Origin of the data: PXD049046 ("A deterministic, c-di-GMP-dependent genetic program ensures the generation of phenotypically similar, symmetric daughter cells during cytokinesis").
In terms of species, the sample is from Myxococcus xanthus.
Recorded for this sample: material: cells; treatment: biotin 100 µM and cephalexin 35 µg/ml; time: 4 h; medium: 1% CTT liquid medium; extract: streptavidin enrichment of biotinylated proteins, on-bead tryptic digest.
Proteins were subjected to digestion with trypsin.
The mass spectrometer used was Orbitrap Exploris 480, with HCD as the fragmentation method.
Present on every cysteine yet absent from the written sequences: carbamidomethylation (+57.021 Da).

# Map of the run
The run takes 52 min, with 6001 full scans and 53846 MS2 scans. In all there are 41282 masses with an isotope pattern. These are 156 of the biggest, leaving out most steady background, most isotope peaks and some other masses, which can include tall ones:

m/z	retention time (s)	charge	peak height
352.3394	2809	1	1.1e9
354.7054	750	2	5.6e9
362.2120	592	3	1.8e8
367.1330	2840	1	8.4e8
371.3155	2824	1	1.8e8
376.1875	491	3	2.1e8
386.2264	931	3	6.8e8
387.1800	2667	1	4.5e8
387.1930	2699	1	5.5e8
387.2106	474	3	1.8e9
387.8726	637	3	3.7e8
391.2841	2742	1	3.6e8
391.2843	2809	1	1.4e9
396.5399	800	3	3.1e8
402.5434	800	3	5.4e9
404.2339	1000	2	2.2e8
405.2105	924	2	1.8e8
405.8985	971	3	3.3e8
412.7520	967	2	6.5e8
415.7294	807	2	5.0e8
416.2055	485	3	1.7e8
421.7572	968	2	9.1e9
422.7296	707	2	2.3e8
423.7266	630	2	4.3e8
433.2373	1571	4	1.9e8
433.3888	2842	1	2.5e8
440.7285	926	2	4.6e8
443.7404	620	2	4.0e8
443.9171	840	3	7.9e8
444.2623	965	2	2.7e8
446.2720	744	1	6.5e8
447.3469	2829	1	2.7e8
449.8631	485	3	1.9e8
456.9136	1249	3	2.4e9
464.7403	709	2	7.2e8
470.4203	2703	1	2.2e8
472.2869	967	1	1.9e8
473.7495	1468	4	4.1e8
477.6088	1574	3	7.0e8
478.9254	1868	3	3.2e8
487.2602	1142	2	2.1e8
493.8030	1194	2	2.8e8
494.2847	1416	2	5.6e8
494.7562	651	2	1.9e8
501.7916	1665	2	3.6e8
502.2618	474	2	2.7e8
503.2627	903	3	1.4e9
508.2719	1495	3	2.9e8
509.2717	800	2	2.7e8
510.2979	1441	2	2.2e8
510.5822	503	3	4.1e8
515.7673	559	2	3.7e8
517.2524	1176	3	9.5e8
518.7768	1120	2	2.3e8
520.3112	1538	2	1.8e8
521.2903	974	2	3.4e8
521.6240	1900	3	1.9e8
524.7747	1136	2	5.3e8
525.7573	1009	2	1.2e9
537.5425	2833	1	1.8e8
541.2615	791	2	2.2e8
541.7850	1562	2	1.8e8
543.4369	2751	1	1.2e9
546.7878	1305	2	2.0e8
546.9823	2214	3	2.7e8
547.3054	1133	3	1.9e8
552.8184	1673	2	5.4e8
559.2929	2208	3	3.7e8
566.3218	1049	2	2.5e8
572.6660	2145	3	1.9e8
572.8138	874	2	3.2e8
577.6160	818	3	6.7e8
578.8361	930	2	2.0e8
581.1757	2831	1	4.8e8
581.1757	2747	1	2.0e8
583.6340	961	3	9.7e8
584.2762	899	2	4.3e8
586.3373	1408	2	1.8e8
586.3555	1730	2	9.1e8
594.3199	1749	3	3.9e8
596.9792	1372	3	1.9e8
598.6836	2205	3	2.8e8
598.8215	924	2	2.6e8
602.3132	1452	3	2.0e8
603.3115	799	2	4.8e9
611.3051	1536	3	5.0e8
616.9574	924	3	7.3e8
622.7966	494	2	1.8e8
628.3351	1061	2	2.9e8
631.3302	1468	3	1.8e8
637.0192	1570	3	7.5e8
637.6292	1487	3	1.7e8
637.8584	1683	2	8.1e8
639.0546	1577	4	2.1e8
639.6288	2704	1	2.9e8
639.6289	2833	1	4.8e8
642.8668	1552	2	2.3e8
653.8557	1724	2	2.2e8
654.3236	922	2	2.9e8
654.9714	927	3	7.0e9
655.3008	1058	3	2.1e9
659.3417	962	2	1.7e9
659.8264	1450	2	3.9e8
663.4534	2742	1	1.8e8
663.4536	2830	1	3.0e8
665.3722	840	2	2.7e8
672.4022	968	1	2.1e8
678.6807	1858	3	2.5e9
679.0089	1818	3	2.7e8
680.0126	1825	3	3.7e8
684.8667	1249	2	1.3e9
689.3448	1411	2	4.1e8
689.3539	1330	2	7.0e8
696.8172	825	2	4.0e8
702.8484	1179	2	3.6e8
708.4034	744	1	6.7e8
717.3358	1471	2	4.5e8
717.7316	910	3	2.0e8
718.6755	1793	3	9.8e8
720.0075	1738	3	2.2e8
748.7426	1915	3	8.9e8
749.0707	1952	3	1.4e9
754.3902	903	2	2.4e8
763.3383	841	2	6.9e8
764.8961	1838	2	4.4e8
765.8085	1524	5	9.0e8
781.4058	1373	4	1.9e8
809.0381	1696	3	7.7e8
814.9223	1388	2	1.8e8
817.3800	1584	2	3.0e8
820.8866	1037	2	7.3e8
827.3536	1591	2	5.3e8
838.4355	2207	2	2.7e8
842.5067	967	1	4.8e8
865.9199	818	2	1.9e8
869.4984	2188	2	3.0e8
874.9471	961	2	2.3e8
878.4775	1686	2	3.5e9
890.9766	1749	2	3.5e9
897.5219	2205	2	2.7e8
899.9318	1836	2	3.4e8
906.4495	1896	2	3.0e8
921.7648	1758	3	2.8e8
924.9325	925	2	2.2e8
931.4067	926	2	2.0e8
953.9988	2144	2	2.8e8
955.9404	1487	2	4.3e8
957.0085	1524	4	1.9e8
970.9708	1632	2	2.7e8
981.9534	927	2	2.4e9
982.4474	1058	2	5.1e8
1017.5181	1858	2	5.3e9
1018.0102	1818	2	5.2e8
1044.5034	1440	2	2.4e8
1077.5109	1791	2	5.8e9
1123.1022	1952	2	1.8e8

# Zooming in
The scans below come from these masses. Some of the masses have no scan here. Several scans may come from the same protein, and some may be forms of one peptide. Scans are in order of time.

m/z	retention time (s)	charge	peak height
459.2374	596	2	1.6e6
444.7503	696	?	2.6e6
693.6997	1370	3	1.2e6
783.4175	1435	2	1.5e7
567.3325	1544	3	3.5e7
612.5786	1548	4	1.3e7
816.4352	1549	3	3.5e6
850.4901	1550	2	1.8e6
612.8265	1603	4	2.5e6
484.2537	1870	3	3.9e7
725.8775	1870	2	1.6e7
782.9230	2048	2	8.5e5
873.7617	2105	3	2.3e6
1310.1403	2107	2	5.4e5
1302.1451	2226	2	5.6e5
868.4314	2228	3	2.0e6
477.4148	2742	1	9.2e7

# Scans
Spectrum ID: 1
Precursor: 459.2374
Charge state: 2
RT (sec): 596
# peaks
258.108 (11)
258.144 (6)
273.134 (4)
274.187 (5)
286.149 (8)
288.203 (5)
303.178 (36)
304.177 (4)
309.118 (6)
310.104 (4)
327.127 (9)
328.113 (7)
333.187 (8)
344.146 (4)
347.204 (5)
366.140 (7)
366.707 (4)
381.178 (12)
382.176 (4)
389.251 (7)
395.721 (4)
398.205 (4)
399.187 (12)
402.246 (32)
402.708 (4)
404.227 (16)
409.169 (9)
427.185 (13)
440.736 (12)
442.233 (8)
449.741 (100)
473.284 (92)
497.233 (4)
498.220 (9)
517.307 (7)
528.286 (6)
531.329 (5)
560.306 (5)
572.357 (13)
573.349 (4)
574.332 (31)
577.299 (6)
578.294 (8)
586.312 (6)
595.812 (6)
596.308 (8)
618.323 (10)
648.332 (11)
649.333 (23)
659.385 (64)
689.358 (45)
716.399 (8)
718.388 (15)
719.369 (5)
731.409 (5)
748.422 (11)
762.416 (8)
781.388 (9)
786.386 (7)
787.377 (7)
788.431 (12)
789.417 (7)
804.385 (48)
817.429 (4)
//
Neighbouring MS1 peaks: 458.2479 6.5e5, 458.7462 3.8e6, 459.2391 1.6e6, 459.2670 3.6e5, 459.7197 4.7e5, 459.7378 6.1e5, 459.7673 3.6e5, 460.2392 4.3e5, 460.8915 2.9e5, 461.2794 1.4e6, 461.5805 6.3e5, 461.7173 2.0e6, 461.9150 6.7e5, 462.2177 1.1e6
Suggested sequence: LDDGQTIR - 99%
Source protein: cytochrome-c oxidase (coxB, Q1CZF2)
Fragment ions:
804.39	y(7)
689.36	y(6)
574.33	y(5)
389.25	y(3)
517.31	y(4)
288.20	y(2)
344.15	b(3)
Probably co-isolated: QESVAVAGR [z=2] - b(2) 258.11, y(3) 303.18, y(4) 402.25, y(5) 473.28, y(7) 659.39, y(8) 788.43

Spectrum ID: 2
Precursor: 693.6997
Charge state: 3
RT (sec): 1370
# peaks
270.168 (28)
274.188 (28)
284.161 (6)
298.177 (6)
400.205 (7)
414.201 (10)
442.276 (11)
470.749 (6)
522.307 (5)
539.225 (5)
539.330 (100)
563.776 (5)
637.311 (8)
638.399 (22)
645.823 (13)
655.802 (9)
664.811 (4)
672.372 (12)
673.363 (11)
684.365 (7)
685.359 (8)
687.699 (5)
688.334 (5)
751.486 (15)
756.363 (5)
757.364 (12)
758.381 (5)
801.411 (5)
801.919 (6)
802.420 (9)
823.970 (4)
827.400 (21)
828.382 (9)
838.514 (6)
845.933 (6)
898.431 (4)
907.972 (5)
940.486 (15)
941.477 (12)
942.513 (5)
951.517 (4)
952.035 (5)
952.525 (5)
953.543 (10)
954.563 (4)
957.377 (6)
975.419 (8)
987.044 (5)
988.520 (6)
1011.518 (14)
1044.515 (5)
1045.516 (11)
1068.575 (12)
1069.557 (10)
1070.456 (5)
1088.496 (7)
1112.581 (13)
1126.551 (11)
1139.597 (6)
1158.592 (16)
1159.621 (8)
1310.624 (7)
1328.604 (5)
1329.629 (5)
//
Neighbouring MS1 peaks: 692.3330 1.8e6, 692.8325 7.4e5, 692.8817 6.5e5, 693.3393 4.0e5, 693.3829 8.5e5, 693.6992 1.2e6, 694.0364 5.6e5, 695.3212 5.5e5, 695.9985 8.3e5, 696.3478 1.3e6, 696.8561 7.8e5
Suggested sequence: LQDRQDALADN(+0.98)SLVPPVAR - 99%
Source protein: cytochrome-c oxidase (coxB, Q1CZF2)
Fragment ions:
539.33	y(5)
270.17	y(5)^2+
638.40	y(6)
827.40	b(7)
751.49	y(7)
940.49	b(8)
1011.52	b(9)
1068.58	y(10)
442.28	y(4)
1126.55	b(10)
953.54	y(9)
414.20	b(7)^2+
655.80	b(12)-H2O^2+
470.75	b(8)^2+
838.51	y(8)
1139.60	y(11)
756.36	b(6)
687.70	parent-H2O^3+
563.78	b(10)^2+
522.31	y(5)-NH3
1328.60	b(12)
664.81	b(12)^2+

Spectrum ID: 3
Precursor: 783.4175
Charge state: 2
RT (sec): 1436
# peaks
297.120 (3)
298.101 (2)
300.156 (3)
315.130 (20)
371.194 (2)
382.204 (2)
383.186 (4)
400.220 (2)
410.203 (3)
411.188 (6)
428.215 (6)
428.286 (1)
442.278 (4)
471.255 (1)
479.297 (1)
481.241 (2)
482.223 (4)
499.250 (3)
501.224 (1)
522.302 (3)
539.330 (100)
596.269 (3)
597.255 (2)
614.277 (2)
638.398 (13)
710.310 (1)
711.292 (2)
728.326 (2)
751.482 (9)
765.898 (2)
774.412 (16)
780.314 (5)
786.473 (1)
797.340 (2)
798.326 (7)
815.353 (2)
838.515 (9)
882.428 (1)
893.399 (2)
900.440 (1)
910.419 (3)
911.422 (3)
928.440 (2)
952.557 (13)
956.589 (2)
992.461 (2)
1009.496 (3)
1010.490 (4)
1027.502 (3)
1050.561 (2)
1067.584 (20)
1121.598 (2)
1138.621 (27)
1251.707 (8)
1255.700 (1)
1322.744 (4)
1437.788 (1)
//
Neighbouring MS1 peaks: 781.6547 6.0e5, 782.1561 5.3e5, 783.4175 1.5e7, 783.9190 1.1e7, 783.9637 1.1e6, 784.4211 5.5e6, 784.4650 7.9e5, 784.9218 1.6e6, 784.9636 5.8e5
Against scan 2, this peptide measures about 513.26 Da lighter. Recurring here: that scan's y(4), y(5), y(6), y(7) and y(8). Moved by the same mass: that scan's b(12) to 815.35 (b(8) here).
Suggested sequence: QDALADNSLVPPVAR - 99%
Source protein: cytochrome-c oxidase (coxB, Q1CZF2)
Fragment ions:
539.33	y(5)
1138.62	y(11)
1067.58	y(10)
315.13	b(3)
774.41	parent-H2O^2+
638.40	y(6)
952.56	y(9)
751.48	y(7)
838.52	y(8)
1251.71	y(12)
798.33	b(8)-NH3
411.19	b(4)-NH3
428.22	b(4)
482.22	b(5)-NH3
1322.74	y(13)
442.28	y(4)
1009.50	b(10)-H2O
1027.50	b(10)
297.12	b(3)-H2O
300.16	internal DAL
596.27	b(6)-H2O
499.25	b(5)
911.42	b(9)-H2O 13C
522.30	y(5)-NH3
410.20	b(4)-H2O
910.42	b(9)-H2O
298.10	b(3)-NH3
371.19	internal DALA
614.28	b(6)
928.44	b(9)
400.22	a(4)
1050.56	y(10)-NH3
711.29	b(7)-NH3
1121.60	y(11)-NH3
815.35	b(8)
597.26	b(6)-NH3
728.33	b(7)
481.24	b(5)-H2O
797.34	b(8)-H2O
710.31	b(7)-H2O
471.26	a(5)
900.44	a(9)

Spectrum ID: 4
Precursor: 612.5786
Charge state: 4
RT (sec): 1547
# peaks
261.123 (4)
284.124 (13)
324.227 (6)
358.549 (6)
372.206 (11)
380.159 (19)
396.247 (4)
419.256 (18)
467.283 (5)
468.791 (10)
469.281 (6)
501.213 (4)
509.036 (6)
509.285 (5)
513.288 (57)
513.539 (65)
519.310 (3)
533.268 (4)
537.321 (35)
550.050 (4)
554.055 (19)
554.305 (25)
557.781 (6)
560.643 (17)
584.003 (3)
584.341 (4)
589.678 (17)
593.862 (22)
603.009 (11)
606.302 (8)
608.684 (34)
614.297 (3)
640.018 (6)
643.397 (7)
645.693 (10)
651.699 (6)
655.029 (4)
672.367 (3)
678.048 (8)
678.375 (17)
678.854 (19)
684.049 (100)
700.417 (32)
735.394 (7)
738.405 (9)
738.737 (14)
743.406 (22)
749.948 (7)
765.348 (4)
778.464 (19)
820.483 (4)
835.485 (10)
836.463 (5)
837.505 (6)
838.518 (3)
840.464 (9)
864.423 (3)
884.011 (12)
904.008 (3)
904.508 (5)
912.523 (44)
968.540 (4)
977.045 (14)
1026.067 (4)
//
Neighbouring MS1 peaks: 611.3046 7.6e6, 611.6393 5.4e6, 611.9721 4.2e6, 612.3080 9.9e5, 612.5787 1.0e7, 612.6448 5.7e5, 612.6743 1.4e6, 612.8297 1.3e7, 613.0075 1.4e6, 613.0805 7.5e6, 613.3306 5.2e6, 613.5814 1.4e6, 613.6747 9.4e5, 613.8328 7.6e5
Suggested sequence: FSYPEGPNGVNVLHVPVNRPVR - 99%
Source protein: cytochrome-c oxidase (coxB, Q1CZF2)
Fragment ions:
684.05	y(19)^3+
513.54	y(19)^4+ 13C
513.29	y(19)^4+
912.52	y(17)^2+
537.32	y(9)^2+
608.68	y(17)^3+
700.42	y(12)^2+
554.31	y(20)^4+ 13C
593.86	y(10)^2+
778.46	y(14)^2+
554.06	y(20)^4+
380.16	b(3)-H2O
419.26	y(7)^2+
589.68	y(16)^3+
738.74	y(20)^3+ 13C
977.05	y(18)^2+
284.12	internal PEG
884.01	y(16)^2+
468.79	y(8)^2+
835.49	y(15)^2+
738.41	y(20)^3+
643.40	y(11)^2+
749.95	y(13)^2+
837.51	y(7)
358.55	y(9)^3+
651.70	y(18)^3+
467.28	y(12)^3+
904.51	y(17)-NH3^2+ 13C
820.48	y(7)-NH3
261.12	internal YP
396.25	y(10)^3+
519.31	y(14)^3+
904.01	y(17)-NH3^2+

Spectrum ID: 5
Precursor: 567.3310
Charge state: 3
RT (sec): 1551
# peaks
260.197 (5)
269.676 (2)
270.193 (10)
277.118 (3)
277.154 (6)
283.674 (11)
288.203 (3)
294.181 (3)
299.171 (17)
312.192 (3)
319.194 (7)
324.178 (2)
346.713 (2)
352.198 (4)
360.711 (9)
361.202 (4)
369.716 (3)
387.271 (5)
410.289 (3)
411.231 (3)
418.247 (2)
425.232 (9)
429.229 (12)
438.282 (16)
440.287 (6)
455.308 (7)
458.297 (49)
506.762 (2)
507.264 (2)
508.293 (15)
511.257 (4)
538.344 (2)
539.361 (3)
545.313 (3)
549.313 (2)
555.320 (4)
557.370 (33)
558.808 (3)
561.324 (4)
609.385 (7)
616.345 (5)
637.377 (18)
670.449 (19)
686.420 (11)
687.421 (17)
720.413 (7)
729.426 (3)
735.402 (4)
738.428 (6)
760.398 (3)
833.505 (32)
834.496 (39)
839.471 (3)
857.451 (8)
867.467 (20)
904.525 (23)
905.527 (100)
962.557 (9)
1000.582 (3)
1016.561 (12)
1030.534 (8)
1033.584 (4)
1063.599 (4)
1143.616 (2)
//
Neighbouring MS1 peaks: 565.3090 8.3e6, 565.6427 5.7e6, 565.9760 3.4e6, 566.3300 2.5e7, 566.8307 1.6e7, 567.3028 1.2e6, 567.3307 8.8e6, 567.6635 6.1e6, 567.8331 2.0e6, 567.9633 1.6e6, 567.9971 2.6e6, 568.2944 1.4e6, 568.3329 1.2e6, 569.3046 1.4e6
Suggested sequence: RLPAQATEYIVPTLK - 99%
Source protein: cytochrome-c oxidase (coxB, Q1CZF2)
Fragment ions:
458.30	y(4)
557.37	y(5)
833.51	y(7)
867.47	b(8)
670.45	y(6)
637.38	b(6)
438.28	b(4)
283.67	b(5)^2+
270.19	b(2)
360.71	b(7)-H2O^2+
962.56	y(8)
425.23	b(8)-H2O^2+
1030.53	b(9)
319.19	b(6)^2+
609.39	a(6)
720.41	b(7)-H2O
440.29	y(4)-H2O
738.43	b(7)
277.15	internal YI
260.20	y(2)
1063.60	y(9)
361.20	b(7)-NH3^2+
561.32	parent-H2O^3+
294.18	internal PTL-H2O
839.47	a(8)
369.72	b(7)^2+
312.19	internal PTL
539.36	y(5)-H2O
410.29	a(4)
549.31	b(5)-NH3
507.26	b(9)-H2O^2+ 13C
1143.62	b(10)
506.76	b(9)-H2O^2+
Probably co-isolated: VQAFEGIVIR [z=2] - y(2) 288.20, b(3) 299.17, y(3) 387.27, y(6) 686.42, y(8) 904.53

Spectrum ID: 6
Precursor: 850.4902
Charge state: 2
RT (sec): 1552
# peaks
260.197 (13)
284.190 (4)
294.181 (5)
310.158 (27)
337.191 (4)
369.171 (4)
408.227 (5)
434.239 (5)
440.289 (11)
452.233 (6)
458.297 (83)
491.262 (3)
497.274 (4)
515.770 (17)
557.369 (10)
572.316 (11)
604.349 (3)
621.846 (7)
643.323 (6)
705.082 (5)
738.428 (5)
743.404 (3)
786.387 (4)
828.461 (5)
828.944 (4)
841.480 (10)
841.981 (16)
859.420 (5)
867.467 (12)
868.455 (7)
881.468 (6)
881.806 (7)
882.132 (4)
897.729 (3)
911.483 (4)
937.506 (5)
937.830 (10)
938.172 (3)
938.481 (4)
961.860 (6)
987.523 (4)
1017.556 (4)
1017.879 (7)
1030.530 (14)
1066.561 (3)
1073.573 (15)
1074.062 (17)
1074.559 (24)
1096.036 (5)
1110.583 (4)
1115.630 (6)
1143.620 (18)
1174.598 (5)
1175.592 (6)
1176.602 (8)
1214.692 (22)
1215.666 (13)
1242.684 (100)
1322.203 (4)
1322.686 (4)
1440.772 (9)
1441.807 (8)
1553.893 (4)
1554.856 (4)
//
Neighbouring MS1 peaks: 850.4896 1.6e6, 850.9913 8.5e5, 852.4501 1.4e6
Same neutral mass as scan 5, at another charge and at about the same time. Shared peaks include that scan's b(7), b(8), b(9), b(10), y(2), y(4) and y(5).
Suggested sequence: RLPAQATEYIVPTLK - 99%
Source protein: cytochrome-c oxidase (coxB, Q1CZF2)
Fragment ions:
1242.68	b(11)
458.30	y(4)
1214.69	a(11)
1143.62	b(10)
515.77	b(9)^2+
841.98	parent-NH3^2+
1030.53	b(9)
260.20	y(2)
867.47	b(8)
572.32	b(10)^2+
440.29	y(4)-H2O
841.48	parent-H2O^2+
557.37	y(5)
1440.77	b(13)
621.85	b(11)^2+
1115.63	a(10)
434.24	b(8)^2+
738.43	b(7)

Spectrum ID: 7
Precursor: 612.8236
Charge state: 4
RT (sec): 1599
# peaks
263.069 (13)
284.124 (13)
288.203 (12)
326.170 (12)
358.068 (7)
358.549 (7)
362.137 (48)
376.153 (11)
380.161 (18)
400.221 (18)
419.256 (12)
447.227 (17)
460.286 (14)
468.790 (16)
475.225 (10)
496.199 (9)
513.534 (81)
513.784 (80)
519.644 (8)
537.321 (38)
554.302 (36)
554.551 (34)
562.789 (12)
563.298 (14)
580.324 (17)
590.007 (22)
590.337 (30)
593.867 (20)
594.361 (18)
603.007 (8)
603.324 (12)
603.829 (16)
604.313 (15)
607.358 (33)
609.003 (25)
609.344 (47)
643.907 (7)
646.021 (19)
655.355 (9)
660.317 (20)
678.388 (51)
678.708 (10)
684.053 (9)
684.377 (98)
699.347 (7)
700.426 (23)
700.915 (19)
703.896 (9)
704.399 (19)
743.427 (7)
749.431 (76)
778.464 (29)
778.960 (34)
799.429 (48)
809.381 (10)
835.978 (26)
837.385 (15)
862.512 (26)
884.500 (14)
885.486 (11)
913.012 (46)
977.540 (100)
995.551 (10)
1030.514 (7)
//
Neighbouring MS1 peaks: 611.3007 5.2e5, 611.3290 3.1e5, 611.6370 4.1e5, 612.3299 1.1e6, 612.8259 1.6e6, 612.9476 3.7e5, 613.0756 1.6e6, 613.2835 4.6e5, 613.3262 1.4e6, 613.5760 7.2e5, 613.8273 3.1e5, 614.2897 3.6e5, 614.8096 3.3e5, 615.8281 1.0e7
Against scan 4, the neutral mass is about 0.98 Da heavier. The peaks in common include scan 4's y(7)^2+, y(8)^2+, y(9)^2+, y(9)^3+, y(10)^2+, y(12)^2+ and y(14)^2+. Shifted by that mass, divided by the ion's charge: that scan's y(15)^2+ to 835.98, y(16)^2+ to 884.50, y(16)^3+ to 590.01, y(17)^2+ to 913.01, y(17)^3+ to 609.00.
Suggested sequence: FSYPEGPN(+0.98)GVNVLHVPVNRPVR - 85%; alternatively FSYPEGPNGVN(+0.98)VLHVPVNRPVR - 15%
Same sequence; the site is what is uncertain.
Source protein: cytochrome-c oxidase (coxB, Q1CZF2)
Fragment ions for the leading candidate:
977.54	y(18)^2+
684.38	y(19)^3+
513.53	y(19)^4+
513.78	y(19)^4+ 13C
913.01	y(17)^2+
537.32	y(9)^2+
554.30	y(20)^4+
778.96	y(14)^2+ 13C
554.55	y(20)^4+ 13C
590.34	y(16)^3+ 13C
778.46	y(14)^2+
835.98	y(15)^2+
609.00	y(17)^3+
700.43	y(12)^2+
590.01	y(16)^3+
593.87	y(10)^2+
380.16	b(3)-H2O
468.79	y(8)^2+
460.29	y(8)-NH3^2+
884.50	y(16)^2+
284.12	internal PEG
419.26	y(7)^2+
358.55	y(9)^3+
1030.51	b(19)-H2O^2+

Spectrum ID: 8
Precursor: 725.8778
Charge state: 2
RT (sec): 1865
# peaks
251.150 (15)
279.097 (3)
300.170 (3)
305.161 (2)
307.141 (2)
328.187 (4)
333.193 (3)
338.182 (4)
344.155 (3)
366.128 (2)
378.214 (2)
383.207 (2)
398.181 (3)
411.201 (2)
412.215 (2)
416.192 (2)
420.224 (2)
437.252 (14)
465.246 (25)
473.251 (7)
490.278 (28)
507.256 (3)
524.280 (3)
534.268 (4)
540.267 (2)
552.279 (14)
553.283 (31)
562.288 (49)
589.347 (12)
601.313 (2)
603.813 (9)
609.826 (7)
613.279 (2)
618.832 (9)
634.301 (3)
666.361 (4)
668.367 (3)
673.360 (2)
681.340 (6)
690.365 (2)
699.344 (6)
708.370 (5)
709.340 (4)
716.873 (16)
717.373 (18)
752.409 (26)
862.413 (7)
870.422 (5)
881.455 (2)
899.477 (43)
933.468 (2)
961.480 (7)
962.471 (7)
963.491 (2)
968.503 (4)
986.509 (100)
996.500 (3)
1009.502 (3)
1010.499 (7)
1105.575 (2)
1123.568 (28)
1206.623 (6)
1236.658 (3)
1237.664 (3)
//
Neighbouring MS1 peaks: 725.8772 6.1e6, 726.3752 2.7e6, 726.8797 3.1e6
Suggested sequence: DVLHSFYVPAFR - 90%; alternatively DVIHSFYVPAFR - 5%
The I/L forms fit the peaks equally well.
Source protein: cytochrome-c oxidase (coxB, Q1CZF2)
Fragment ions for the leading candidate:
986.51	y(8)
562.29	y(9)^2+
899.48	y(7)
553.28	y(9)-H2O^2+
490.28	y(4)
1123.57	y(9)
752.41	y(6)
465.25	b(4)
717.37	parent-NH3^2+
716.87	parent-H2O^2+
251.15	internal LH
437.25	a(4)
552.28	b(5)
589.35	y(5)
618.83	y(10)^2+
473.25	y(4)-NH3
961.48	b(8)
609.83	y(10)-H2O^2+
862.41	b(7)
681.34	b(6)-H2O
699.34	b(6)
534.27	b(5)-H2O
968.50	y(8)-H2O
328.19	b(3)
338.18	internal LHS
1237.66	y(10) 13C
1236.66	y(10)
668.37	y(11)^2+
524.28	a(5)
305.16	y(2)-NH3

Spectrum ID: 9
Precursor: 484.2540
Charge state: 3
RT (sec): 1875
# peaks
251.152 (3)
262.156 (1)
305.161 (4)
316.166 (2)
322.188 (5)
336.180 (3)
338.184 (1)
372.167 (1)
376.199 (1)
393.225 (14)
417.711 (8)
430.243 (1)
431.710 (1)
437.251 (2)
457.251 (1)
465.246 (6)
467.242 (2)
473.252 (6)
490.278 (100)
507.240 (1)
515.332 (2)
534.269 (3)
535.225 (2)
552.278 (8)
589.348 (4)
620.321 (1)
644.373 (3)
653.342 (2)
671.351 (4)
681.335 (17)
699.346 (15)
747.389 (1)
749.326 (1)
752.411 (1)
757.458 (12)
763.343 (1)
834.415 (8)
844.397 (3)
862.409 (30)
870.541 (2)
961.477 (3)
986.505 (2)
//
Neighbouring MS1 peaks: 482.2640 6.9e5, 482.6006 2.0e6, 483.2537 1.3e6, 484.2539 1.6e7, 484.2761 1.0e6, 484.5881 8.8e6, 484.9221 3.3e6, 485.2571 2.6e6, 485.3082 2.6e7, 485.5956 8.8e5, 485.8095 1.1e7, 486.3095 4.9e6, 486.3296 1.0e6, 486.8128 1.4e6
Same neutral mass as scan 8, at another charge and at about the same time. The peaks in common include scan 8's b(5), b(6), b(7), b(8), y(4), y(5), y(6) and y(8).
Suggested sequence: DVLHSFYVPAFR - 90%; alternatively DVIHSFYVPAFR - 5%
The I/L forms fit the peaks equally well.
Source protein: cytochrome-c oxidase (coxB, Q1CZF2)
Fragment ions for the leading candidate:
490.28	y(4)
862.41	b(7)
681.34	b(6)-H2O
699.35	b(6)
393.23	y(3)
834.42	a(7)
552.28	b(5)
465.25	b(4)
473.25	y(4)-NH3
322.19	y(2)
589.35	y(5)
305.16	y(2)-NH3
671.35	a(6)
844.40	b(7)-H2O
251.15	internal LH
534.27	b(5)-H2O
961.48	b(8)
986.51	y(8)
437.25	a(4)
316.17	internal PAF
431.71	b(7)^2+
338.18	internal LHS
376.20	y(3)-NH3
372.17	internal HSF
752.41	y(6)

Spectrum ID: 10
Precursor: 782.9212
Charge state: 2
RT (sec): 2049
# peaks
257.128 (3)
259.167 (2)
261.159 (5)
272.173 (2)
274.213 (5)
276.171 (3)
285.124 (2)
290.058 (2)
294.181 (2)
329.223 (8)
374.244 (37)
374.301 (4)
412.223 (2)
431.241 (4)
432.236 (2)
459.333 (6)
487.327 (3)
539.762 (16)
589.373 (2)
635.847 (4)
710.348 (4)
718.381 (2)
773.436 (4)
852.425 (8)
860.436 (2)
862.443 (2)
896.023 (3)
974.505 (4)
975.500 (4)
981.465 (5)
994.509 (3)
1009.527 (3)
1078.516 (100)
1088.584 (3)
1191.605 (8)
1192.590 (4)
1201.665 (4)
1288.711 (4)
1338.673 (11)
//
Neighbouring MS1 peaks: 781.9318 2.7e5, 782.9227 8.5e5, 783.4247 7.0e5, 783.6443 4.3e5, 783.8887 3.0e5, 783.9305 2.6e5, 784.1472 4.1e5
Suggested sequence: ILFLPEAASTFAER - 90%
Source protein: cytochrome-c oxidase (coxB, Q1CZF2)
Fragment ions:
1078.52	y(10)
374.24	b(3)
539.76	y(10)^2+
1338.67	y(12)
1191.61	y(11)
852.43	y(8)
459.33	a(4)
261.16	internal LF
981.47	y(9)
710.35	y(6)
487.33	b(4)

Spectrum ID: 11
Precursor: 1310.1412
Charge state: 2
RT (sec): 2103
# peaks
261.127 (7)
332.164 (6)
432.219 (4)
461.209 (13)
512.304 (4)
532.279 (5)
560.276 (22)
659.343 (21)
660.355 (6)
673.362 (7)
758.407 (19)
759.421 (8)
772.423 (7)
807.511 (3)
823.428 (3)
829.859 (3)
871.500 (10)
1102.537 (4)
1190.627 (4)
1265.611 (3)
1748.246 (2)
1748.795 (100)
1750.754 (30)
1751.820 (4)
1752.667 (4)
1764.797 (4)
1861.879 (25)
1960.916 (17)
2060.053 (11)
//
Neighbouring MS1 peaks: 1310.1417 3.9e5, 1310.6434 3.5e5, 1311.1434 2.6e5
Suggested sequence: M(+15.99)LAEVVVLPQEEYENWIQEQR - 99%
Source protein: cytochrome-c oxidase (coxB, Q1CZF2)
Fragment ions:
1748.80	y(13)
1861.88	y(14)
560.28	b(5)
659.34	b(6)
758.41	b(7)
1960.92	y(15)
461.21	b(4)
871.50	b(8)
261.13	b(2)
673.36	y(5)
332.16	b(3)
532.28	a(5)
432.22	y(3)
1102.54	y(8)
1265.61	y(9)

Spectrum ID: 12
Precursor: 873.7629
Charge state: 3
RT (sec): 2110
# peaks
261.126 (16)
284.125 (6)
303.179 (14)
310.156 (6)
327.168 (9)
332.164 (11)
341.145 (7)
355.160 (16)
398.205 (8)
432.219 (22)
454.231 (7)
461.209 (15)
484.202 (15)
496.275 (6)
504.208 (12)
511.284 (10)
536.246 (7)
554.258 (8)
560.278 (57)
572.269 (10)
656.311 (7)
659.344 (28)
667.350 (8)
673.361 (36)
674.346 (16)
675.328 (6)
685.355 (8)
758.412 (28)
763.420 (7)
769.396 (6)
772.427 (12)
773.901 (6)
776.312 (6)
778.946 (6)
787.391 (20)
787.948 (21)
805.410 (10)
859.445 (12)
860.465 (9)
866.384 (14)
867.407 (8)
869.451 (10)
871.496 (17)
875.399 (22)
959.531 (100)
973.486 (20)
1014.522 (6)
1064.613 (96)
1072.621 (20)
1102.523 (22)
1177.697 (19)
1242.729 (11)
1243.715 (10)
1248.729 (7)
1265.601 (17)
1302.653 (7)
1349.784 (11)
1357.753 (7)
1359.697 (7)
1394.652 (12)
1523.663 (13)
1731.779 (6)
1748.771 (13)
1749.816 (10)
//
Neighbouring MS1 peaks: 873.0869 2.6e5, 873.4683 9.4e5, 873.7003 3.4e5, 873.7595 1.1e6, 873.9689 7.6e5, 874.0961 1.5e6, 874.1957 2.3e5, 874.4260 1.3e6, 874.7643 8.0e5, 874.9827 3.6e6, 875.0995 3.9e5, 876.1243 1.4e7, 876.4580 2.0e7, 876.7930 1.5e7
Same neutral mass as scan 11, in a different charge state and at about the same time. The peaks in common include scan 11's b(6), b(7), b(8), y(3), y(5), y(8), y(9) and y(13).
Suggested sequence: M(+15.99)LAEVVVLPQEEYENWIQEQR - 99%
Source protein: cytochrome-c oxidase (coxB, Q1CZF2)
Fragment ions:
560.28	b(5)
673.36	y(5)
659.34	b(6)
758.41	b(7)
1102.52	y(8)
432.22	y(3)
973.49	y(7)
1265.60	y(9)
871.50	b(8)
355.16	internal PQE
261.13	b(2)
484.20	internal PQEE
461.21	b(4)
303.18	y(2)
866.38	y(13)-NH3^2+
1523.66	y(11)
1748.77	y(13)
1394.65	y(10)
859.45	y(6)
332.16	b(3)
1731.78	y(13)-NH3
776.31	internal PQEEYE
496.28	b(5)-CH4SO
Probably co-isolated: YGPADGLIPGEAAVFLR [z=2] - b(5) 504.21, y(9) 959.53, y(10) 1072.62, y(12) 1242.73, y(13) 1357.75

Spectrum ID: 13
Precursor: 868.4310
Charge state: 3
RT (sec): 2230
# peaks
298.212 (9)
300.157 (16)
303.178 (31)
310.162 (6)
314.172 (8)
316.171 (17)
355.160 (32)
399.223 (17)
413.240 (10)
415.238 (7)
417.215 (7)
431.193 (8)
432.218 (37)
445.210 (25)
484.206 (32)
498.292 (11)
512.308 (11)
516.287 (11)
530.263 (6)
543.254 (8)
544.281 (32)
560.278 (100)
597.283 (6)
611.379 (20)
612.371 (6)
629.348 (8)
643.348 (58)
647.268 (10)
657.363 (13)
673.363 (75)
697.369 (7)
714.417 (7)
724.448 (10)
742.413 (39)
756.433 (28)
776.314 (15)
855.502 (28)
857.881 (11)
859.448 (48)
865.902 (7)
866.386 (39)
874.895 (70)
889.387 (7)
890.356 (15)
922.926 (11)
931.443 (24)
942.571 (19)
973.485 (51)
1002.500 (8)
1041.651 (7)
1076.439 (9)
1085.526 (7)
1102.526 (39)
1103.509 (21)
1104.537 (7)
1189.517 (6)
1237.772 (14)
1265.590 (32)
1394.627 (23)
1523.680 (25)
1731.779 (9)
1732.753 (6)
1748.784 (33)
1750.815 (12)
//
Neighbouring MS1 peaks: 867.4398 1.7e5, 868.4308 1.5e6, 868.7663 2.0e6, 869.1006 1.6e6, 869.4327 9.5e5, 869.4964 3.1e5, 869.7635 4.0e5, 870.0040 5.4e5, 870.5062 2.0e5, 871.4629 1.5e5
Against scan 12, the neutral mass is about 16.00 Da lighter. Shared peaks include scan 12's y(5), y(6), y(7), y(8), y(9), y(10), y(11) and y(13). Shifted by that mass: scan 12's b(3) to 316.17, b(4) to 445.21, b(5) to 544.28, b(6) to 643.35, b(7) to 742.41.
Suggested sequence: MLAEVVVLPQEEYENWIQEQR - 99%
Source protein: cytochrome-c oxidase (coxB, Q1CZF2)
Fragment ions:
560.28	y(4)
673.36	y(5)
874.90	y(13)^2+
643.35	b(6)
973.49	y(7)
859.45	y(6)
742.41	b(7)
1102.53	y(8)
866.39	y(13)-NH3^2+
432.22	y(3)
1748.78	y(13)
484.21	internal PQEE
1265.59	y(9)
355.16	internal PQE
544.28	b(5)
303.18	y(2)
855.50	b(8)
445.21	b(4)
1523.68	y(11)
931.44	y(14)^2+
1394.63	y(10)
316.17	b(3)
399.22	internal AEVV
300.16	internal AEV
776.31	internal PQEEYE
922.93	y(14)-NH3^2+
516.29	a(5)
413.24	internal LAEV
647.27	internal PQEEY
1731.78	y(13)-NH3
298.21	internal VVV
314.17	internal LAE
543.25	y(4)-NH3
417.22	a(4)
865.90	y(13)-H2O^2+
714.42	a(7)

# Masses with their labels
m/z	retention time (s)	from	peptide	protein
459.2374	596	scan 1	LDDGQTIR	coxB
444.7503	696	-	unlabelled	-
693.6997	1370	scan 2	LQDRQDALADN(+0.98)SLVPPVAR	coxB
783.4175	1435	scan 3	QDALADNSLVPPVAR	coxB
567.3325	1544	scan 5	RLPAQATEYIVPTLK	coxB
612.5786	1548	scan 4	FSYPEGPNGVNVLHVPVNRPVR	coxB
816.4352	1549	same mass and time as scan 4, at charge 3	FSYPEGPNGVNVLHVPVNRPVR	coxB
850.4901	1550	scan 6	RLPAQATEYIVPTLK	coxB
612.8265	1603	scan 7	FSYPEGPN(+0.98)GVNVLHVPVNRPVR (site uncertain)	coxB
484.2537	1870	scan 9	DVLHSFYVPAFR	coxB
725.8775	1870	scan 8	DVLHSFYVPAFR	coxB
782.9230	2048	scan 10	ILFLPEAASTFAER	coxB
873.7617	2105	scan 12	M(+15.99)LAEVVVLPQEEYENWIQEQR	coxB
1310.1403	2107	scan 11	M(+15.99)LAEVVVLPQEEYENWIQEQR	coxB
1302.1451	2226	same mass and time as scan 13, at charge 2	MLAEVVVLPQEEYENWIQEQR	coxB
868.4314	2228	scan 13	MLAEVVVLPQEEYENWIQEQR	coxB
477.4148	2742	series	probably an ethoxylated polymer, one of a series 44.026 Da apart in neutral mass	-

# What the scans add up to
- Scans 1, 2, 3, 4, 5, 6, 7, 8, 9, 10, 11, 12 and 13: 8 peptides of cytochrome-c oxidase (coxB, Q1CZF2). These scans cover residues 8-21, 54-68, 116-137, 144-155, 193-213, 217-235 and 275-282 of its 348 residues.